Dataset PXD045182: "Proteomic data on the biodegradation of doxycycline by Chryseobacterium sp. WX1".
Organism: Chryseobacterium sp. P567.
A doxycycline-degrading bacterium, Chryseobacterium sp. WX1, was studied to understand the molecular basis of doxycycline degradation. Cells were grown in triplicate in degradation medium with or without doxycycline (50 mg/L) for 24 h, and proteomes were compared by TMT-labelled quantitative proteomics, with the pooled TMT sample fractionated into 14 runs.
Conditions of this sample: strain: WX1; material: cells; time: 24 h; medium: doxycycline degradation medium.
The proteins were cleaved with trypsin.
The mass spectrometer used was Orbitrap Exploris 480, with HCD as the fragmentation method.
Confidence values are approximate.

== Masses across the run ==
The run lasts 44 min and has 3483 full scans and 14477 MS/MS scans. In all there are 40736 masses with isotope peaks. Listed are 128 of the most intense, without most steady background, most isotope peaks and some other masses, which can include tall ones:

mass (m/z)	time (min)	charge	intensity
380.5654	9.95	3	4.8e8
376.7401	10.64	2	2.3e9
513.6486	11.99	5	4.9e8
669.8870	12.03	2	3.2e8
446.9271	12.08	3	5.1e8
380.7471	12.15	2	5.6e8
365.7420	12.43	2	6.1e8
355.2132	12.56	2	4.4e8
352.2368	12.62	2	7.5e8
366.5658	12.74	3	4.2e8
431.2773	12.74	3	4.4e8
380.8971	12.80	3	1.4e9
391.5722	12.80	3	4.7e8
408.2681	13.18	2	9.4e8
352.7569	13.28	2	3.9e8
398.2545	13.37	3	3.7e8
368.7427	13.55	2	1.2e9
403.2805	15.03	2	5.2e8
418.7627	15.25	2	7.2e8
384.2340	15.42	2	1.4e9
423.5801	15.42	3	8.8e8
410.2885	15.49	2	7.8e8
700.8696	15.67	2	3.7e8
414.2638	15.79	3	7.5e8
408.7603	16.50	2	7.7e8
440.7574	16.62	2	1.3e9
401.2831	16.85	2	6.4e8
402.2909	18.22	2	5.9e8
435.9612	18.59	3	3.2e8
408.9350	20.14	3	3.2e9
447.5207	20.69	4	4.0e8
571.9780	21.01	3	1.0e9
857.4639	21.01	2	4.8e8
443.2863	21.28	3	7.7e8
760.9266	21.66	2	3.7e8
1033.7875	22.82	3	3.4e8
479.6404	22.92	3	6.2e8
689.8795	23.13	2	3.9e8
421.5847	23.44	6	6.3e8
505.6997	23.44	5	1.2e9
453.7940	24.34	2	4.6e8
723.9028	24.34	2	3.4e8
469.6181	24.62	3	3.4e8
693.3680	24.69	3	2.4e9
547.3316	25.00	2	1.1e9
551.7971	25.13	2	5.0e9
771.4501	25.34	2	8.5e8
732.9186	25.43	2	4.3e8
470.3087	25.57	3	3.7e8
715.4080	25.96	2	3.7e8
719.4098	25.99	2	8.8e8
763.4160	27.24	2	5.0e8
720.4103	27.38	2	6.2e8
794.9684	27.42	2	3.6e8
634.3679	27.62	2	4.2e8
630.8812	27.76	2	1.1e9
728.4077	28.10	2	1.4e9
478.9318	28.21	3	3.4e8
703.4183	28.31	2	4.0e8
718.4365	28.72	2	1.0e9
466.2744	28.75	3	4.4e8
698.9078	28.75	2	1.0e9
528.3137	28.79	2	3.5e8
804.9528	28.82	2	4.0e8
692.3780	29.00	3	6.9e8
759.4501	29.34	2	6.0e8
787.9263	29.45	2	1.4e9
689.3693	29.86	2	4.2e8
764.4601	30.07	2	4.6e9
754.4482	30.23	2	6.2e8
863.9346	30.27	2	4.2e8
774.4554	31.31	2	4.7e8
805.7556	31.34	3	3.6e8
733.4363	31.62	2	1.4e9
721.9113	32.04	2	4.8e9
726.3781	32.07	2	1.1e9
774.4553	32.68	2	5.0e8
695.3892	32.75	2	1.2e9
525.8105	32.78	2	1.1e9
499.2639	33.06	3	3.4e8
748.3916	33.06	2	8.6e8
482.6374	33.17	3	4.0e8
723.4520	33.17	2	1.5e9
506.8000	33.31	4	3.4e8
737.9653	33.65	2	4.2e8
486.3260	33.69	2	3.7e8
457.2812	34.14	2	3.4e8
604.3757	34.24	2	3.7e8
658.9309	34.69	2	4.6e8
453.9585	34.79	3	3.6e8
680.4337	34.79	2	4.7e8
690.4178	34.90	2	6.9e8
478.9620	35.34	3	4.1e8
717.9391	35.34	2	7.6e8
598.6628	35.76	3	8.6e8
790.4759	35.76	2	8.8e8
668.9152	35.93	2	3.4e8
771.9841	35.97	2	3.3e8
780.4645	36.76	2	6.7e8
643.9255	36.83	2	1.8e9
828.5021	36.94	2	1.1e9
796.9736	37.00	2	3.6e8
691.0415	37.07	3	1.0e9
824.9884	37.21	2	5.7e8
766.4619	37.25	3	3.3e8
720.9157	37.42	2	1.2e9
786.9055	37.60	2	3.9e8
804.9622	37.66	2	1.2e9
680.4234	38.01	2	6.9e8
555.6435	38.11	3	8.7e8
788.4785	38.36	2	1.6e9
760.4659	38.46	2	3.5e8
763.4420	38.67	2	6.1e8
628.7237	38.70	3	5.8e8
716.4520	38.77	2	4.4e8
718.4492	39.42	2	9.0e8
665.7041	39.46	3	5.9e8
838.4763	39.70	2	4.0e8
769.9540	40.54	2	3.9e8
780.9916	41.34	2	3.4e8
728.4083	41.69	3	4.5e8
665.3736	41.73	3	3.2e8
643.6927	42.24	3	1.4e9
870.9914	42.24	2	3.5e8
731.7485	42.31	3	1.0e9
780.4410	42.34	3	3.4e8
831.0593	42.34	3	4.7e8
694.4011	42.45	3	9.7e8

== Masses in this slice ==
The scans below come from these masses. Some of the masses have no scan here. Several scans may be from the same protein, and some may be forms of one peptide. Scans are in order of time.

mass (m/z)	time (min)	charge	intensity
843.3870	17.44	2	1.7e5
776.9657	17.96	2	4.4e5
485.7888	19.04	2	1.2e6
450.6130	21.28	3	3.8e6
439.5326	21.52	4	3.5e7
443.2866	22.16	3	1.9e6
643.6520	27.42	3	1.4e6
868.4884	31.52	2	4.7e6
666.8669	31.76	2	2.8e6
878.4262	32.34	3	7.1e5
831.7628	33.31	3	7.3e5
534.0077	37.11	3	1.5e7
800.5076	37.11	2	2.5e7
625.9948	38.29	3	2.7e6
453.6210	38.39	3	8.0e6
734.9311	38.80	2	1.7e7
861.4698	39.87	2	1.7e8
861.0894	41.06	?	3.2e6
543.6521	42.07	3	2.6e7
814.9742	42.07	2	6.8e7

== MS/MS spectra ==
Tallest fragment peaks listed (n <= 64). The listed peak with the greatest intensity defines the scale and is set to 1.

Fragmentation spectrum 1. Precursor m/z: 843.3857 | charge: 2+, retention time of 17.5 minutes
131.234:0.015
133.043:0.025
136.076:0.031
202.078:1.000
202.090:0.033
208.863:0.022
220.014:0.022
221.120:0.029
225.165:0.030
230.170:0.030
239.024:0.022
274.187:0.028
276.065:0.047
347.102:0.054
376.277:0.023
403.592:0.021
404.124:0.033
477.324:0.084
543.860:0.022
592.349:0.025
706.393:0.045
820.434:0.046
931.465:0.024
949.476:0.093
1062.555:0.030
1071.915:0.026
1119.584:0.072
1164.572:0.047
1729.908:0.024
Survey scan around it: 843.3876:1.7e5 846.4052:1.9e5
Ions assigned:
* 376.277 = y1 +K[+229.1629]
* 477.324 = y2 +T
* 592.349 = y3 +D
* 706.393 = y4 +N
* 820.434 = y5 +N
* 949.476 = y6 +E
* 1062.555 = y7 +I
* 1119.584 = y8 +G
* 276.065 = b2 +C[+57.0215]D
* 347.102 = b3 +A
* 404.124 = b4 +G
* 931.465 = y6-H2O
* 133.043 = a1
* 136.076 = immonium Y
* 230.170 = intact tag
Top hit: C[+57.0215]DAGYGIENNDTK[+229.1629]
Reliability: high, 99%

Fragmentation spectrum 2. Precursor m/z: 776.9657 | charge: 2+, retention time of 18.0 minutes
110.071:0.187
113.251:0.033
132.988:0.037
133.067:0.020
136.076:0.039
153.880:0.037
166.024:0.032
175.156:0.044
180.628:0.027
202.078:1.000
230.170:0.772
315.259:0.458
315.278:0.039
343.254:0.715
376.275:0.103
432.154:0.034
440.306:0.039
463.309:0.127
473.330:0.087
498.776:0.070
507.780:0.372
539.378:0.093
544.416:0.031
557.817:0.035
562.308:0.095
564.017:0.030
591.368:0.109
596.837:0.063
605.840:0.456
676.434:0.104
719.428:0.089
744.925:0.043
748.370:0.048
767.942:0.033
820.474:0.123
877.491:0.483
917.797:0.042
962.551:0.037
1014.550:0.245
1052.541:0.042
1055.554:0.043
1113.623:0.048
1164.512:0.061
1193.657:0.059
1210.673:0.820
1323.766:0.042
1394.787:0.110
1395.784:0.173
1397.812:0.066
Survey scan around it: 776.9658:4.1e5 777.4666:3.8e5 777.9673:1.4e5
Ions assigned:
* 376.275 = y1 +K[+229.1629]
* 463.309 = y2 +S
* 591.368 = y3 +Q
* 719.428 = y4 +Q
* 820.474 = y5 +T
* 877.491 = y6 +G
* 1014.550 = y7 +H
* 507.780 = y7^2
* 1113.623 = y8 +V
* 1210.673 = y9 +P
* 605.840 = y9^2
* 343.254 = b1 +[+229.1629]-I
* 440.306 = b2 +P
* 539.378 = b3 +V
* 676.434 = b4 +H
* 962.551 = b7 +GTQ
* 498.776 = y7-H2O^2
* 1193.657 = y9-NH3
* 596.837 = y9-H2O^2
* 315.259 = a1
* 110.071 = immonium H
* 230.170 = intact tag
Top hit: [+229.1629]-IPVHGTQQSK[+229.1629]
Reliability: high, 99%

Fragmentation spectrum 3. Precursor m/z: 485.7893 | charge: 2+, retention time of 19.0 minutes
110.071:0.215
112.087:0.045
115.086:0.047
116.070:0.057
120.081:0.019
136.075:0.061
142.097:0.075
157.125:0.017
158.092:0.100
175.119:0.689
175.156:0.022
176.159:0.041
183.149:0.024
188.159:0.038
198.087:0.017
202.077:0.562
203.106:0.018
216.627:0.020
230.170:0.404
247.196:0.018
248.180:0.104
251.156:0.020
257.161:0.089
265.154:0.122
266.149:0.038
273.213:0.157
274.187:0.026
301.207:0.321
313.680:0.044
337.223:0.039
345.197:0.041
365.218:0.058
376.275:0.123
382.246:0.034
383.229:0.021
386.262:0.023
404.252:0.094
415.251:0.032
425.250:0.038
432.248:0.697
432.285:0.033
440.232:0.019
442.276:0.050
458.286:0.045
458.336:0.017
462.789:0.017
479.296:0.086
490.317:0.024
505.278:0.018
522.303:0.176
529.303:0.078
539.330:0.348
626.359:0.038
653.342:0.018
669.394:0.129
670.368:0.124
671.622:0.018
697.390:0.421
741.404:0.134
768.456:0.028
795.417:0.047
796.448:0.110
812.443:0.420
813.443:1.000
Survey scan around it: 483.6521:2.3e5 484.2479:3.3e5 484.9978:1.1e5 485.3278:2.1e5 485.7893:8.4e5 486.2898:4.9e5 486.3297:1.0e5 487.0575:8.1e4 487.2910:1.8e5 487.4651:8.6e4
Ions assigned:
* 175.119 = y1 +R
* 274.187 = y2 +V
* 442.276 = y4 +PA
* 539.330 = y5 +P
* 670.368 = y6 +M
* 301.207 = b1 +[+229.1629]-A
* 432.248 = b2 +M
* 529.303 = b3 +P
* 626.359 = b4 +P
* 697.390 = b5 +A
* 158.092 = y1-NH3
* 257.161 = y2-NH3
* 425.250 = y4-NH3
* 522.303 = y5-NH3
* 653.342 = y6-NH3
* 273.213 = a1
* 404.252 = a2
* 669.394 = a5
* 266.149 = int(PPA)
* 365.218 = int(PPAV)
* 112.087 = immonium R-NH3
* 230.170 = intact tag
Top hit: [+229.1629]-AMPPAVR
Reliability: high, 99%

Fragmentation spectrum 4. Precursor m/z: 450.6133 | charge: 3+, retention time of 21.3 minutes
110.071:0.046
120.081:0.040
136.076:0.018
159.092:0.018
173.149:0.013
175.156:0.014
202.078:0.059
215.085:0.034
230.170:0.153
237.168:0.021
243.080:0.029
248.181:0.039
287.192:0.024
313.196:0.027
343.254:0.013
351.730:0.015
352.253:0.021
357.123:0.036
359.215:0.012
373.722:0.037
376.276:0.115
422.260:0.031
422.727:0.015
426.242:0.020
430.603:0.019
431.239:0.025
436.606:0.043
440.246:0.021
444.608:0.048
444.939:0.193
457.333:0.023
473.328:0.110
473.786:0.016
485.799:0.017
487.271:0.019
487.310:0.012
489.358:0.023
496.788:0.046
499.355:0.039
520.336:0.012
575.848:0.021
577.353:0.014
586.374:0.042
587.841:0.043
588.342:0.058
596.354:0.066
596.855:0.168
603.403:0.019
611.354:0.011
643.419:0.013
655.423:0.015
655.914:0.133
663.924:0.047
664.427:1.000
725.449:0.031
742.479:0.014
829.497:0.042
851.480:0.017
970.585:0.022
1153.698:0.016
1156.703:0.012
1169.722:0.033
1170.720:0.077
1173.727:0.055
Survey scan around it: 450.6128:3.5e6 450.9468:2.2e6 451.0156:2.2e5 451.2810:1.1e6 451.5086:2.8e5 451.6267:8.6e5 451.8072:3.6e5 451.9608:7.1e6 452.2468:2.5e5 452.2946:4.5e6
Ions assigned:
* 376.276 = y1 +K[+229.1629]
* 489.358 = y2 +I
* 603.403 = y3 +N
* 851.480 = y5 +PE[+21.9819]
* 426.242 = y5^2
* 343.254 = b1 +[+229.1629]-L
* 499.355 = b2 +R
* 431.239 = b5^2 +PE[+21.9819]N
* 586.374 = y3-NH3
* 422.727 = b5-NH3^2
* 444.608 = precursor-H2O^3
* 444.939 = precursor-NH3^3
* 230.170 = intact tag
Top hit: [+229.1629]-LRPENIK[+229.1629] with a sodium ion in place of a proton (+21.982 Da); the site is not settled
Reliability: medium, 65%

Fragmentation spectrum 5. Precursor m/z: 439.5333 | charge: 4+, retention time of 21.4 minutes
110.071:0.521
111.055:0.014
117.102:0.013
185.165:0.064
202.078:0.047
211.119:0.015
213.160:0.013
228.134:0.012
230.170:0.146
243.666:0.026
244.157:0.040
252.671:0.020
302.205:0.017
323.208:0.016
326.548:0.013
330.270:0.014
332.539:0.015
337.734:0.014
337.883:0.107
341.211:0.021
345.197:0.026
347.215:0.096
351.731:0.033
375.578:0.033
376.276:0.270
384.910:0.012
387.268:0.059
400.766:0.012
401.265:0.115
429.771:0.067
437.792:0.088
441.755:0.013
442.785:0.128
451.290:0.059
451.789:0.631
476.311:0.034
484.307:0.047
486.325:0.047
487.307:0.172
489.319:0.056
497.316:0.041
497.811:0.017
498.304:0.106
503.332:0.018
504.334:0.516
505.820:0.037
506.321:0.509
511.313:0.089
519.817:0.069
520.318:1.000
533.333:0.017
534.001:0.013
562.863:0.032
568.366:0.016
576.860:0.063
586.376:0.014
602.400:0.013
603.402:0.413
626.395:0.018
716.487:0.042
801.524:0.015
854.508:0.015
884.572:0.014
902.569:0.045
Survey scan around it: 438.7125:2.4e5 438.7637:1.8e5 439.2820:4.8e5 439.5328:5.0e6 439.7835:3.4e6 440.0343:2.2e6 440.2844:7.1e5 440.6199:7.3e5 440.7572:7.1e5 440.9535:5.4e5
Ions assigned:
* 376.276 = y1 +K[+229.1629]
* 504.334 = y2 +Q
* 252.671 = y2^2
* 603.402 = y3 +V
* 302.205 = y3^2
* 716.487 = y4 +I
* 345.197 = b1 +[+229.1629]-D
* 351.731 = b2^2 +K[+229.1629]
* 801.524 = b3 +V
* 401.265 = b3^2
* 902.569 = b4 +T
* 451.789 = b4^2
* 520.318 = b5^2 +H
* 347.215 = b5^3
* 576.860 = b6^2 +I
* 384.910 = b6^3
* 626.395 = b7^2 +V
* 486.325 = y2-H2O
* 487.307 = y2-NH3
* 244.157 = y2-NH3^2
* 586.376 = y3-NH3
* 442.785 = b4-H2O^2
* 511.313 = b5-H2O^2
* 185.165 = int(IV-CO)
* 213.160 = int(IV)
* 228.134 = int(VQ)
* 110.071 = immonium H
* 230.170 = intact tag
Top hit: [+229.1629]-DK[+229.1629]VTHIVQK[+229.1629]
Reliability: high, 99%

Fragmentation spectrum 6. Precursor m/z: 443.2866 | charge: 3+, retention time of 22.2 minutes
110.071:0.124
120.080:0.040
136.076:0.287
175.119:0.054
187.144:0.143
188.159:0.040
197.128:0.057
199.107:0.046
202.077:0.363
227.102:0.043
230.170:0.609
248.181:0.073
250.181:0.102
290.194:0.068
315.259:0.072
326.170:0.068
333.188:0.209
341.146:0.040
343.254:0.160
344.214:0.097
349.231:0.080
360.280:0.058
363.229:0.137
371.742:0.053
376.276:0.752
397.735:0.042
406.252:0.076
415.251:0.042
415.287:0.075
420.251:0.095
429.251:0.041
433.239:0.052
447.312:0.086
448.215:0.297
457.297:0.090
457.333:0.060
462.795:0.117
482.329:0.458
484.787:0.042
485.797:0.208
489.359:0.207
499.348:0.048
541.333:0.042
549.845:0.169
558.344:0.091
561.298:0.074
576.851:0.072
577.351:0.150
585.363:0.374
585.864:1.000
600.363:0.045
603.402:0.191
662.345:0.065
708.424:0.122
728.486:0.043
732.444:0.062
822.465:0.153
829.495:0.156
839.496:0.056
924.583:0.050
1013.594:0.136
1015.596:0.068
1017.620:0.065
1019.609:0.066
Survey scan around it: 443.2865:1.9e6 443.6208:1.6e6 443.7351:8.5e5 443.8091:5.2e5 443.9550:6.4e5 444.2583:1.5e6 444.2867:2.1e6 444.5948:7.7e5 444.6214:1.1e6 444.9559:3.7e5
Ions assigned:
* 376.276 = y1 +K[+229.1629]
* 489.359 = y2 +I
* 603.402 = y3 +N
* 732.444 = y4 +E
* 829.495 = y5 +P
* 415.251 = y5^2
* 343.254 = b1 +[+229.1629]-L
* 250.181 = b2^2 +R
* 363.229 = b4^2 +PE
* 839.496 = b5 +N
* 420.251 = b5^2
* 484.787 = y6-NH3^2
* 482.329 = b2-NH3
* 290.194 = b3-NH3^2
* 708.424 = b4-NH3
* 822.465 = b5-NH3
* 315.259 = a1
* 341.146 = int(PEN)
* 230.170 = intact tag
Top hit: [+229.1629]-LRPENIK[+229.1629]
Reliability: high, 99%

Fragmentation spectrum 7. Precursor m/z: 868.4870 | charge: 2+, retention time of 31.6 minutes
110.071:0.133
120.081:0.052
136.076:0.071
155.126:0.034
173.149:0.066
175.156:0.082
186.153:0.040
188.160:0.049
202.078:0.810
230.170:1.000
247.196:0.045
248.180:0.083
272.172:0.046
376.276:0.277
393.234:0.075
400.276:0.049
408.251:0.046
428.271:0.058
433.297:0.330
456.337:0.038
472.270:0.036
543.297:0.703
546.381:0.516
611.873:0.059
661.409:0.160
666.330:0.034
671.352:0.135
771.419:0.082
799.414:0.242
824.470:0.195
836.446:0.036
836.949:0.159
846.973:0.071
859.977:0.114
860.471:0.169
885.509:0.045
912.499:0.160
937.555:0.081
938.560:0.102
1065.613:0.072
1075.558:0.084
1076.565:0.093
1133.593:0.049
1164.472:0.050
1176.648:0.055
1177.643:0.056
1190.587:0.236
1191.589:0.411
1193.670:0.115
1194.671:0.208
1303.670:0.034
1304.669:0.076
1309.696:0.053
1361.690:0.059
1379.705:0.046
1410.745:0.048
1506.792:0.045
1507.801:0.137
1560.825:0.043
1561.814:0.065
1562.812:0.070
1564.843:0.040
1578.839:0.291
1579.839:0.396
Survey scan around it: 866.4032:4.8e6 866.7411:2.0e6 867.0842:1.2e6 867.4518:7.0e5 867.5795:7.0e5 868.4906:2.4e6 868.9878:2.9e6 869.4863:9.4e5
Ions assigned:
* 376.276 = y1 +K[+229.1629]
* 433.297 = y2 +G
* 546.381 = y3 +L
* 661.409 = y4 +D
* 824.470 = y5 +Y
* 937.555 = y6 +I
* 1065.613 = y7 +Q
* 1193.670 = y8 +Q
* 428.271 = b2 +[+229.1629]-PT
* 543.297 = b3 +D
* 671.352 = b4 +Q
* 799.414 = b5 +Q
* 912.499 = b6 +I
* 1075.558 = b7 +Y
* 1190.587 = b8 +D
* 1303.670 = b9 +L
* 1176.648 = y8-NH3
* 400.276 = a2
* 771.419 = a5
* 859.977 = precursor-NH3^2
* 136.076 = immonium Y
* 230.170 = intact tag
* 1076.565 = b7 13C
* 1177.643 = y8-NH3 13C
Top hit: [+229.1629]-PTDQQIYDLGK[+229.1629]
Reliability: high, 99%

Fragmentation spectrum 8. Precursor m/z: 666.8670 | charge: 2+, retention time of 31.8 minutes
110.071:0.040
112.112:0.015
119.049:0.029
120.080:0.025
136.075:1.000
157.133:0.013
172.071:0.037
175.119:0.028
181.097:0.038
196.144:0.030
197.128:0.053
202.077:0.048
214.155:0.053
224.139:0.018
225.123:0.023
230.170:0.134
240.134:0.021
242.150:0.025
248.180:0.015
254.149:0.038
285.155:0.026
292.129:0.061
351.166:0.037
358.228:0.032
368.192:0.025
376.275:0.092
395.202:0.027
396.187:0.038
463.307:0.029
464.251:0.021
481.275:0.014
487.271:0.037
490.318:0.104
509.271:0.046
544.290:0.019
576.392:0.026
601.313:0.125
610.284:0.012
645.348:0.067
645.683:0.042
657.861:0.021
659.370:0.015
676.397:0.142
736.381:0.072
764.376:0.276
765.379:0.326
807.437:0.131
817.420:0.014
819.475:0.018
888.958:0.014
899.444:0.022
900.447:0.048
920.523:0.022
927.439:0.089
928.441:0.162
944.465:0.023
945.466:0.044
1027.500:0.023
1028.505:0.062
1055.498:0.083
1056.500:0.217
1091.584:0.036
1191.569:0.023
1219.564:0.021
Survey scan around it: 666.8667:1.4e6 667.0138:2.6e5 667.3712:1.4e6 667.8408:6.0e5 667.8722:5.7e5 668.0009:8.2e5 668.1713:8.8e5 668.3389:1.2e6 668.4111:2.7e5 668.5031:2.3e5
Ions assigned:
* 376.275 = y1 +K[+229.1629]
* 490.318 = y2 +N
* 676.397 = y3 +W
* 807.437 = y4 +M
* 920.523 = y5 +I
* 1091.584 = y7 +GN
* 242.150 = b2 +QL
* 659.370 = y3-NH3
* 224.139 = b2-H2O
* 225.123 = b2-NH3
* 395.202 = b4-H2O
* 396.187 = b4-NH3
* 509.271 = b5-NH3
* 214.155 = a2
* 657.861 = precursor-H2O^2
* 230.170 = intact tag
Top hit: QLGNIMWNK[+229.1629]
Reliability: high, 99%

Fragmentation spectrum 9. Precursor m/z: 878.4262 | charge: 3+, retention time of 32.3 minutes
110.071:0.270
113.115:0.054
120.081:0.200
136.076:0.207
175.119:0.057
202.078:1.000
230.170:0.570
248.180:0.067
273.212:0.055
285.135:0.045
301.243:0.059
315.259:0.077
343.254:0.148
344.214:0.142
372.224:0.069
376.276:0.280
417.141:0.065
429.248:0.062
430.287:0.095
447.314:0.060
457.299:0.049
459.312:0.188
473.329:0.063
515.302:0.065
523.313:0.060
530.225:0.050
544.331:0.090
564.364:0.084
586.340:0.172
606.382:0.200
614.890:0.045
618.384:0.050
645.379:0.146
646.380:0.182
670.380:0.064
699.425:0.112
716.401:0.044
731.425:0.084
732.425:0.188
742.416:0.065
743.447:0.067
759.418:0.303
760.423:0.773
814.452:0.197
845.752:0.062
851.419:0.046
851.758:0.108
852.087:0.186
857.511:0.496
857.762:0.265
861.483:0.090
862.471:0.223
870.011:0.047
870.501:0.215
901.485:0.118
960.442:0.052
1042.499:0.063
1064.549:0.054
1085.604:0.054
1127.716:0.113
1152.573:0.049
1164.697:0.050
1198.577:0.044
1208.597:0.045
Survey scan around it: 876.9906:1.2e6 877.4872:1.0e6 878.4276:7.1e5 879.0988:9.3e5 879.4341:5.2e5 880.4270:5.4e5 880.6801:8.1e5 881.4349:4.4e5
Ions assigned:
* 376.276 = y1 +K[+229.1629]
* 523.313 = y2 +M[+15.9949]
* 670.380 = y3 +F
* 344.214 = b1 +[+229.1629]-N
* 457.299 = b2 +I
* 586.340 = b3 +E
* 699.425 = b4 +I
* 814.452 = b5 +D
* 901.485 = b6 +S
* 1064.549 = b7 +Y
* 1208.597 = b9 +SG
* 459.312 = y2-CH4SO
* 606.382 = y3-CH4SO
* 743.447 = y4-CH4SO
* 110.071 = immonium H
* 120.081 = immonium F
* 136.076 = immonium Y
* 230.170 = intact tag
Top hit: [+229.1629]-NIEIDSYSGFQDNNHFM[+15.9949]K[+229.1629]
Reliability: high, 99%

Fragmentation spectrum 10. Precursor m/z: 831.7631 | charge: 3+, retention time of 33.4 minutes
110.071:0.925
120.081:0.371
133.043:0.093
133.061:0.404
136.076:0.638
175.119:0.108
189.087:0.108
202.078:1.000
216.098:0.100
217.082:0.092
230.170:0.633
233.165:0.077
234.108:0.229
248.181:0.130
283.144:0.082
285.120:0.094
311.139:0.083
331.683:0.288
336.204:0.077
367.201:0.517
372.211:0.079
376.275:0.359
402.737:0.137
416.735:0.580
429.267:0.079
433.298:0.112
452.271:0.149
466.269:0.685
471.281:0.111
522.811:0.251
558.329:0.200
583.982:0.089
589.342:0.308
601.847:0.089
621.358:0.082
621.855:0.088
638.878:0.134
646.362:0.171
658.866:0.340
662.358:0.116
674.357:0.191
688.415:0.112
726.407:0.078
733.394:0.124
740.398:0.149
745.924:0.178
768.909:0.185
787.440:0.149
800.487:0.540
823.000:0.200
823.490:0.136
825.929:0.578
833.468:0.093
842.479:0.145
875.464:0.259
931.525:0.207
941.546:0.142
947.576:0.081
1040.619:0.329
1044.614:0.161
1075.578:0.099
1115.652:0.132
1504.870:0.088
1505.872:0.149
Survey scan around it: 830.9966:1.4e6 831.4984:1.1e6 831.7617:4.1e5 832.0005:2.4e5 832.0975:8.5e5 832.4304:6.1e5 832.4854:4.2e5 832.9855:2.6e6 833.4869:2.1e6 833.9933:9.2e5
Ions assigned:
* 133.061 = y1 +N
* 234.108 = y2 +T
* 662.358 = b4
* 331.683 = b4^2
* 733.394 = b5 +A
* 367.201 = b5^2
* 416.735 = b6^2 +V
* 931.525 = b7 +V
* 466.269 = b7^2
* 1044.614 = b8 +I
* 522.811 = b8^2
* 1115.652 = b9 +A
* 558.329 = b9^2
* 601.847 = b10^2 +S
* 658.866 = b12^2 +GG
* 740.398 = b13^2 +Y
* 768.909 = b14^2 +G
* 825.929 = b15^2 +N
* 875.464 = b16^2 +V
* 216.098 = y2-H2O
* 217.082 = y2-NH3
* 189.087 = int(ST)
* 283.144 = int(YF-CO)
* 311.139 = int(YF)
* 110.071 = immonium H
* 120.081 = immonium F
* 136.076 = immonium Y
* 230.170 = intact tag
Top hit: [+229.1629]-HSAHAVVIASGGYGNVYFLSTN
Reliability: high, 99%

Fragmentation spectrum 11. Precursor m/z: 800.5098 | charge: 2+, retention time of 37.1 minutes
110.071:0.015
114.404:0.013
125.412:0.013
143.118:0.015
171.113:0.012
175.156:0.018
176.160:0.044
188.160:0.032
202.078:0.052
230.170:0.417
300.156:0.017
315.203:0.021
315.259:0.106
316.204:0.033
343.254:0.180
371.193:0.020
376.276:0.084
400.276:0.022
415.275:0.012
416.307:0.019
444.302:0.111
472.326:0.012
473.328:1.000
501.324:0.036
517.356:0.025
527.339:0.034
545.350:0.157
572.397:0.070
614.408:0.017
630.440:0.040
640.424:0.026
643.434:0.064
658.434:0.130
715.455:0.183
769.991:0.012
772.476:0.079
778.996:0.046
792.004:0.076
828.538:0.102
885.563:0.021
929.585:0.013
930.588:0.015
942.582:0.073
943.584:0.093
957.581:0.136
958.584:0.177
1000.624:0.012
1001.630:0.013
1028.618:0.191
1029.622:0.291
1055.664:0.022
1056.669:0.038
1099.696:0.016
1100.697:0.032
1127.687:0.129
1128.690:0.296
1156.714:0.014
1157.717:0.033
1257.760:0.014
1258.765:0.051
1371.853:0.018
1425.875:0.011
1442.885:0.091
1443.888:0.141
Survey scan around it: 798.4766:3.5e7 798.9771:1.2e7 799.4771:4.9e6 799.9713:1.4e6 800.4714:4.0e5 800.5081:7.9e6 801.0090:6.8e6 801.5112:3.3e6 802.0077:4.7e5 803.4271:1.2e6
Ions assigned:
* 376.276 = y1 +K[+229.1629]
* 473.328 = y2 +P
* 572.397 = y3 +V
* 643.434 = y4 +A
* 772.476 = y5 +E
* 885.563 = y6 +I
* 942.582 = y7 +G
* 1055.664 = y8 +L
* 1156.714 = y9 +T
* 1257.760 = y10 +T
* 343.254 = b1 +[+229.1629]-L
* 444.302 = b2 +T
* 545.350 = b3 +T
* 658.434 = b4 +L
* 715.455 = b5 +G
* 828.538 = b6 +I
* 957.581 = b7 +E
* 1028.618 = b8 +A
* 1127.687 = b9 +V
* 527.339 = b3-H2O
* 640.424 = b4-H2O
* 315.259 = a1
* 416.307 = a2
* 517.356 = a3
* 630.440 = a4
* 929.585 = a7
* 1000.624 = a8
* 1099.696 = a9
* 143.118 = int(LG-CO)
* 171.113 = int(LG)
* 300.156 = int(GIE)
* 371.193 = int(GIEA)
* 230.170 = intact tag
* 930.588 = a7 13C
* 1001.630 = a8 13C
Top hit: [+229.1629]-LTTLGIEAVPK[+229.1629]
Reliability: high, 99%

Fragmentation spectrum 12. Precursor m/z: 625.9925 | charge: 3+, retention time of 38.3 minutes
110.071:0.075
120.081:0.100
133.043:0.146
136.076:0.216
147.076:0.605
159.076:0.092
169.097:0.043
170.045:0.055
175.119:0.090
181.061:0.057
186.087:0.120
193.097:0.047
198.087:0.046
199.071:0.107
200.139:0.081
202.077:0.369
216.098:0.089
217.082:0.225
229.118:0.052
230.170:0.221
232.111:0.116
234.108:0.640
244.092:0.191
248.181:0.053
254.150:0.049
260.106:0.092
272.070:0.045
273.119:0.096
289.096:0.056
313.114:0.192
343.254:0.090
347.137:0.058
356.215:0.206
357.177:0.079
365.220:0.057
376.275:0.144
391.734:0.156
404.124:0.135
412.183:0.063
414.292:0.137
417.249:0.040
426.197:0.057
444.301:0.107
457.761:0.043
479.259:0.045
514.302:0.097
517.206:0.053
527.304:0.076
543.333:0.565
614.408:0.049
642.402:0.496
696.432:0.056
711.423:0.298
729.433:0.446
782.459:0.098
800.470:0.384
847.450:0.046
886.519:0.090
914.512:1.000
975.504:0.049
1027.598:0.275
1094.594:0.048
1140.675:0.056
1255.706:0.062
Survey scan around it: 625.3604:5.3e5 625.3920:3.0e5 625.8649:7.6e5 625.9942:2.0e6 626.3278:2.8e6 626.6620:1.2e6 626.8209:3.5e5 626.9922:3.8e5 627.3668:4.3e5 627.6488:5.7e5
Ions assigned:
* 147.076 = y1 +Q
* 234.108 = y2 +S
* 343.254 = b1 +[+229.1629]-L
* 414.292 = b2 +A
* 543.333 = b3 +E
* 642.402 = b4 +V
* 729.433 = b5 +S
* 800.470 = b6 +A
* 914.512 = b7 +N
* 1027.598 = b8 +I
* 1140.675 = b9 +I
* 1255.706 = b10 +D
* 216.098 = y2-H2O
* 217.082 = y2-NH3
* 711.423 = b5-H2O
* 782.459 = b6-H2O
* 614.408 = a4
* 886.519 = a7
* 159.076 = int(SA)
* 186.087 = int(AN)
* 229.118 = int(EV)
* 232.111 = int(C[+57.0215]V-CO)
* 244.092 = int(DQ)
* 260.106 = int(C[+57.0215]V)
* 273.119 = int(SAN)
* 289.096 = int(QC[+57.0215])
* 347.137 = int(C[+57.0215]VS)
* 357.177 = int(IDQ)
* 404.124 = int(DQC[+57.0215])
* 517.206 = int(IDQC[+57.0215])
* 133.043 = immonium C(cam)
* 230.170 = intact tag
Top hit: [+229.1629]-LAEVSANIIDQC[+57.0215]VSQ
Reliability: high, 99%

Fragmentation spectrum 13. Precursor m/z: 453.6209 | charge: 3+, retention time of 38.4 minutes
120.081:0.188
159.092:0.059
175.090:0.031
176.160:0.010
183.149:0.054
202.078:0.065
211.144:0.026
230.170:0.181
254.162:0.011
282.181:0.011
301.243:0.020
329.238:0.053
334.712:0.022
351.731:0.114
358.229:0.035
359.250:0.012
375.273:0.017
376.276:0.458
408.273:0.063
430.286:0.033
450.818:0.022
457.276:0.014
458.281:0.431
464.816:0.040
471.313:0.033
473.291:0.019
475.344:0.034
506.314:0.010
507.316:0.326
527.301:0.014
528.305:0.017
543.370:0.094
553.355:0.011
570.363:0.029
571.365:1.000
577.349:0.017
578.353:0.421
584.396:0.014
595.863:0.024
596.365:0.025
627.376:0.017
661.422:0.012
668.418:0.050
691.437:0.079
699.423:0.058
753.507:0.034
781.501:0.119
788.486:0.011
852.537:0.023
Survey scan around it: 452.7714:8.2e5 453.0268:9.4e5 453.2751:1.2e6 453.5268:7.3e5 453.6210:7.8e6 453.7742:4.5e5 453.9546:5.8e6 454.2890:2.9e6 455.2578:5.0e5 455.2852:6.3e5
Ions assigned:
* 376.276 = y1 +K[+229.1629]
* 507.316 = y2 +M
* 254.162 = y2^2
* 578.353 = y3 +A
* 691.437 = y4 +L
* 788.486 = y5 +P
* 329.238 = b1 +[+229.1629]-V
* 458.281 = b2 +E
* 571.365 = b3 +L
* 668.418 = b4 +P
* 781.501 = b5 +L
* 852.537 = b6 +A
* 359.250 = y1-NH3
* 553.355 = b3-H2O
* 301.243 = a1
* 430.286 = a2
* 543.370 = a3
* 753.507 = a5
* 183.149 = int(LP-CO)
* 211.144 = int(LP)
* 282.181 = int(PLA)
* 230.170 = intact tag
Top hit: [+229.1629]-VELPLAMK[+229.1629]
Reliability: high, 99%

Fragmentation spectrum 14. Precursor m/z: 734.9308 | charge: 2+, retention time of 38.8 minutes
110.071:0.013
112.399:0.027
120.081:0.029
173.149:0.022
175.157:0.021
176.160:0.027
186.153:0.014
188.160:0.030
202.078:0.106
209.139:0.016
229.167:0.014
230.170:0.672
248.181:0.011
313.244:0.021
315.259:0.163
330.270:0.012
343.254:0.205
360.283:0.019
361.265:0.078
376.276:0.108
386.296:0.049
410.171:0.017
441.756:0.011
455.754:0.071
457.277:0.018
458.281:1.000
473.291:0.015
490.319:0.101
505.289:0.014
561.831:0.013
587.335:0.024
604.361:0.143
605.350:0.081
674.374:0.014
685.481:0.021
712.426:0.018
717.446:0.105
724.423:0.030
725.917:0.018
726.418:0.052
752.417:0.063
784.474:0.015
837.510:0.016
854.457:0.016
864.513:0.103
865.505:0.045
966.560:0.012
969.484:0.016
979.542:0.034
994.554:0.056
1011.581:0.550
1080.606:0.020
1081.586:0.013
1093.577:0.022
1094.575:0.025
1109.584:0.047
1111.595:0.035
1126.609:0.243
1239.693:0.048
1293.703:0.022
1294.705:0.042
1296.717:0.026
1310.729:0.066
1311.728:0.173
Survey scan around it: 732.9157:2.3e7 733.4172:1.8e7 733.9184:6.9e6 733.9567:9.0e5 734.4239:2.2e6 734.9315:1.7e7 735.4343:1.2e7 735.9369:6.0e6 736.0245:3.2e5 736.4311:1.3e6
Ions assigned:
* 376.276 = y1 +K[+229.1629]
* 490.319 = y2 +N
* 604.361 = y3 +N
* 717.446 = y4 +L
* 864.513 = y5 +F
* 1011.581 = y6 +F
* 1126.609 = y7 +D
* 343.254 = b1 +[+229.1629]-I
* 458.281 = b2 +D
* 605.350 = b3 +F
* 752.417 = b4 +F
* 865.505 = b5 +L
* 979.542 = b6 +N
* 473.291 = y2-NH3
* 994.554 = y6-NH3
* 1109.584 = y7-NH3
* 587.335 = b3-H2O
* 315.259 = a1
* 724.423 = a4
* 837.510 = a5
* 726.418 = precursor-NH3^2
* 410.171 = int(DFF)
* 120.081 = immonium F
* 230.170 = intact tag
Top hit: [+229.1629]-IDFFLNNK[+229.1629]
Reliability: high, 99%

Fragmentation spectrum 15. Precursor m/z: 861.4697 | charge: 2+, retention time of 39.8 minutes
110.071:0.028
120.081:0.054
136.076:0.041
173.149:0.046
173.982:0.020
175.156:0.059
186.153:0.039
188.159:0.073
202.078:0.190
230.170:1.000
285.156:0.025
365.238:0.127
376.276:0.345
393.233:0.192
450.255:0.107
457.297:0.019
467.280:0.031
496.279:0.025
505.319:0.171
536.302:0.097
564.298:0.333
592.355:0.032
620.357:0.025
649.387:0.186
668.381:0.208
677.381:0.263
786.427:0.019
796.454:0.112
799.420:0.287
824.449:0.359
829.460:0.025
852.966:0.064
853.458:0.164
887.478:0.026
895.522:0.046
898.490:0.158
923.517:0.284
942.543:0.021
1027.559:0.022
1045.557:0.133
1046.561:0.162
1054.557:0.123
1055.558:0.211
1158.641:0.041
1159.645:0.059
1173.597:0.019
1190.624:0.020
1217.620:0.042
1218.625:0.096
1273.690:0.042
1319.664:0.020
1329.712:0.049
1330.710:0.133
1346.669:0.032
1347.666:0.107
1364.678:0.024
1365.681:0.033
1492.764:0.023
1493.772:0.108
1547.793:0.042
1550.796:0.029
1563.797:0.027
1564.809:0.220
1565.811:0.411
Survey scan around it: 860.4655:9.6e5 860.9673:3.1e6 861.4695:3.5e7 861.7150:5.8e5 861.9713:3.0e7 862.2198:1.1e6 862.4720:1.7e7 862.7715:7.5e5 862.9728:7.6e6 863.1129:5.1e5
Ions assigned:
* 376.276 = y1 +K[+229.1629]
* 505.319 = y2 +E
* 668.381 = y3 +Y
* 799.420 = y4 +M
* 898.490 = y5 +V
* 1045.557 = y6 +F
* 1158.641 = y7 +L
* 1329.712 = y9 +GN
* 393.233 = b1 +[+229.1629]-Y
* 450.255 = b2 +G
* 564.298 = b3 +N
* 677.381 = b4 +L
* 824.449 = b5 +F
* 923.517 = b6 +V
* 1054.557 = b7 +M
* 1217.620 = b8 +Y
* 1346.669 = b9 +E
* 365.238 = a1
* 536.302 = a3
* 649.387 = a4
* 796.454 = a5
* 895.522 = a6
* 285.156 = int(GNL)
* 120.081 = immonium F
* 136.076 = immonium Y
* 230.170 = intact tag
* 1046.561 = y6 13C
* 1159.645 = y7 13C
Top hit: [+229.1629]-YGNLFVMYEK[+229.1629]
Reliability: high, 99%

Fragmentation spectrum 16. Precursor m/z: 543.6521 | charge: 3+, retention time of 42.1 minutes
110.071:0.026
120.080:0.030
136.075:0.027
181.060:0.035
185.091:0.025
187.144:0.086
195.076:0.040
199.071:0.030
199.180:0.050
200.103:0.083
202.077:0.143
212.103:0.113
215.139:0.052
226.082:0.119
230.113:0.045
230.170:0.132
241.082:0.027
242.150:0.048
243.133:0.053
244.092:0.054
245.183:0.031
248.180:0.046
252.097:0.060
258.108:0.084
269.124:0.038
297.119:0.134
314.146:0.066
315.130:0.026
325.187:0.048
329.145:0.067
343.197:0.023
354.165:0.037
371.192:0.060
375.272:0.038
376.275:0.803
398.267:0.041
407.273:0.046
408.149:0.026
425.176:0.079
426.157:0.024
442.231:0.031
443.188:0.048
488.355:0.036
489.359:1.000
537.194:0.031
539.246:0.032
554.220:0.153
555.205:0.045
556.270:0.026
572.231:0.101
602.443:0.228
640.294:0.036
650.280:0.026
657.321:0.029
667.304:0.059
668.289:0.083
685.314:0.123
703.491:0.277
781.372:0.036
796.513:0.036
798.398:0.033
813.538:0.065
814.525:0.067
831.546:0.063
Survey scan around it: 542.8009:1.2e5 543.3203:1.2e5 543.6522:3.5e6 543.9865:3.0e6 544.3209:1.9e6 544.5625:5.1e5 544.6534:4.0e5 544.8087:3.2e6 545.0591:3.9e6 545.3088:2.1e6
Ions assigned:
* 376.275 = y1 +K[+229.1629]
* 489.359 = y2 +I
* 245.183 = y2^2
* 602.443 = y3 +L
* 703.491 = y4 +T
* 831.546 = y5 +Q
* 244.092 = b2 +EN
* 315.130 = b3 +A
* 443.188 = b4 +Q
* 572.231 = b5 +E
* 685.314 = b6 +L
* 798.398 = b7 +I
* 813.538 = y5-H2O
* 814.525 = y5-NH3
* 407.273 = y5-H2O^2
* 226.082 = b2-H2O
* 297.119 = b3-H2O
* 425.176 = b4-H2O
* 426.157 = b4-NH3
* 554.220 = b5-H2O
* 555.205 = b5-NH3
* 667.304 = b6-H2O
* 668.289 = b6-NH3
* 781.372 = b7-NH3
* 657.321 = a6
* 187.144 = int(TL-CO)
* 200.103 = int(AQ)
* 212.103 = int(QT-H2O)
* 215.139 = int(TL)
* 230.113 = int(QT)
* 242.150 = int(IQ)
* 243.133 = int(EL)
* 258.108 = int(QE)
* 314.146 = int(NAQ)
* 325.187 = int(IQT-H2O)
* 329.145 = int(AQE)
* 343.197 = int(IQT)
* 371.192 = int(QEL)
* 442.231 = int(AQEL)
* 230.170 = intact tag
Top hit: ENAQELIQTLIK[+229.1629]
Reliability: high, 99%

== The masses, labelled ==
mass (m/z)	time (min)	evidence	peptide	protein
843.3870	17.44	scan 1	C[+57.0215]DAGYGIENNDTK[+229.1629]	succinate dehydrogenase (A0A411DI48)
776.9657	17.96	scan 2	[+229.1629]-IPVHGTQQSK[+229.1629]	succinate dehydrogenase (A0A411DI48)
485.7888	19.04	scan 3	[+229.1629]-AMPPAVR	Proline/glycine betaine ABC transporter permease (A0A411DQ85)
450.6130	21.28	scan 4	[+229.1629]-LRPENIK[+229.1629] with a sodium ion in place of a proton (+21.982 Da) (unlocalised) (uncertain)	succinate dehydrogenase (A0A411DI48), if the peptide is right
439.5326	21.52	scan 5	[+229.1629]-DK[+229.1629]VTHIVQK[+229.1629]	Nicotinamidase (A0A411DMQ0)
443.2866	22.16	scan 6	[+229.1629]-LRPENIK[+229.1629]	succinate dehydrogenase (A0A411DI48)
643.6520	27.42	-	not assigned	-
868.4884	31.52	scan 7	[+229.1629]-PTDQQIYDLGK[+229.1629]	succinate dehydrogenase (A0A411DI48)
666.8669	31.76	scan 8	QLGNIMWNK[+229.1629]	succinate dehydrogenase (A0A411DI48)
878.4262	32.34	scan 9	[+229.1629]-NIEIDSYSGFQDNNHFM[+15.9949]K[+229.1629]	Nicotinamidase (A0A411DMQ0)
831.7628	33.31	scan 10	[+229.1629]-HSAHAVVIASGGYGNVYFLSTN	succinate dehydrogenase (A0A411DI48)
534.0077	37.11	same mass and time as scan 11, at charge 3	[+229.1629]-LTTLGIEAVPK[+229.1629]	Proline/glycine betaine ABC transporter permease (A0A411DQ85)
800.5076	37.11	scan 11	[+229.1629]-LTTLGIEAVPK[+229.1629]	Proline/glycine betaine ABC transporter permease (A0A411DQ85)
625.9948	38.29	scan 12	[+229.1629]-LAEVSANIIDQC[+57.0215]VSQ	succinate dehydrogenase (A0A411DI48)
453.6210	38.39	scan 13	[+229.1629]-VELPLAMK[+229.1629]	Proline/glycine betaine ABC transporter permease (A0A411DQ85)
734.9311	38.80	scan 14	[+229.1629]-IDFFLNNK[+229.1629]	succinate dehydrogenase (A0A411DI48) (or a close relative)
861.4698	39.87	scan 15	[+229.1629]-YGNLFVMYEK[+229.1629]	succinate dehydrogenase (A0A411DI48)
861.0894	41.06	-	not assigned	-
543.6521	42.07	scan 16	ENAQELIQTLIK[+229.1629]	rplA
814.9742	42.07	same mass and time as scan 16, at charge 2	ENAQELIQTLIK[+229.1629]	rplA

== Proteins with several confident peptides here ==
- Scans 1, 2, 6, 7, 8, 10, 12, 14 and 15: 9 peptides of succinate dehydrogenase (EU348_02085, A0A411DI48, Chryseobacterium indologenes). These scans cover residues 117-131, 218-239, 271-280, 311-317, 349-361, 388-398, 405-414, 518-525 and 536-544 of its 670 residues. 1 of the peptides could also come from a close relative. Scan 4 may belong here too.
- Scans 3, 11 and 13: 3 peptides of Proline/glycine betaine ABC transporter permease (EU348_15570, A0A411DQ85, Chryseobacterium indologenes). These scans cover residues 161-178 and 198-205 of its 275 residues.
- Scans 5 and 9: 2 peptides of Nicotinamidase (EU348_10830, A0A411DMQ0, Chryseobacterium indologenes). These scans cover residues 100-108 and 111-128 of its 201 residues.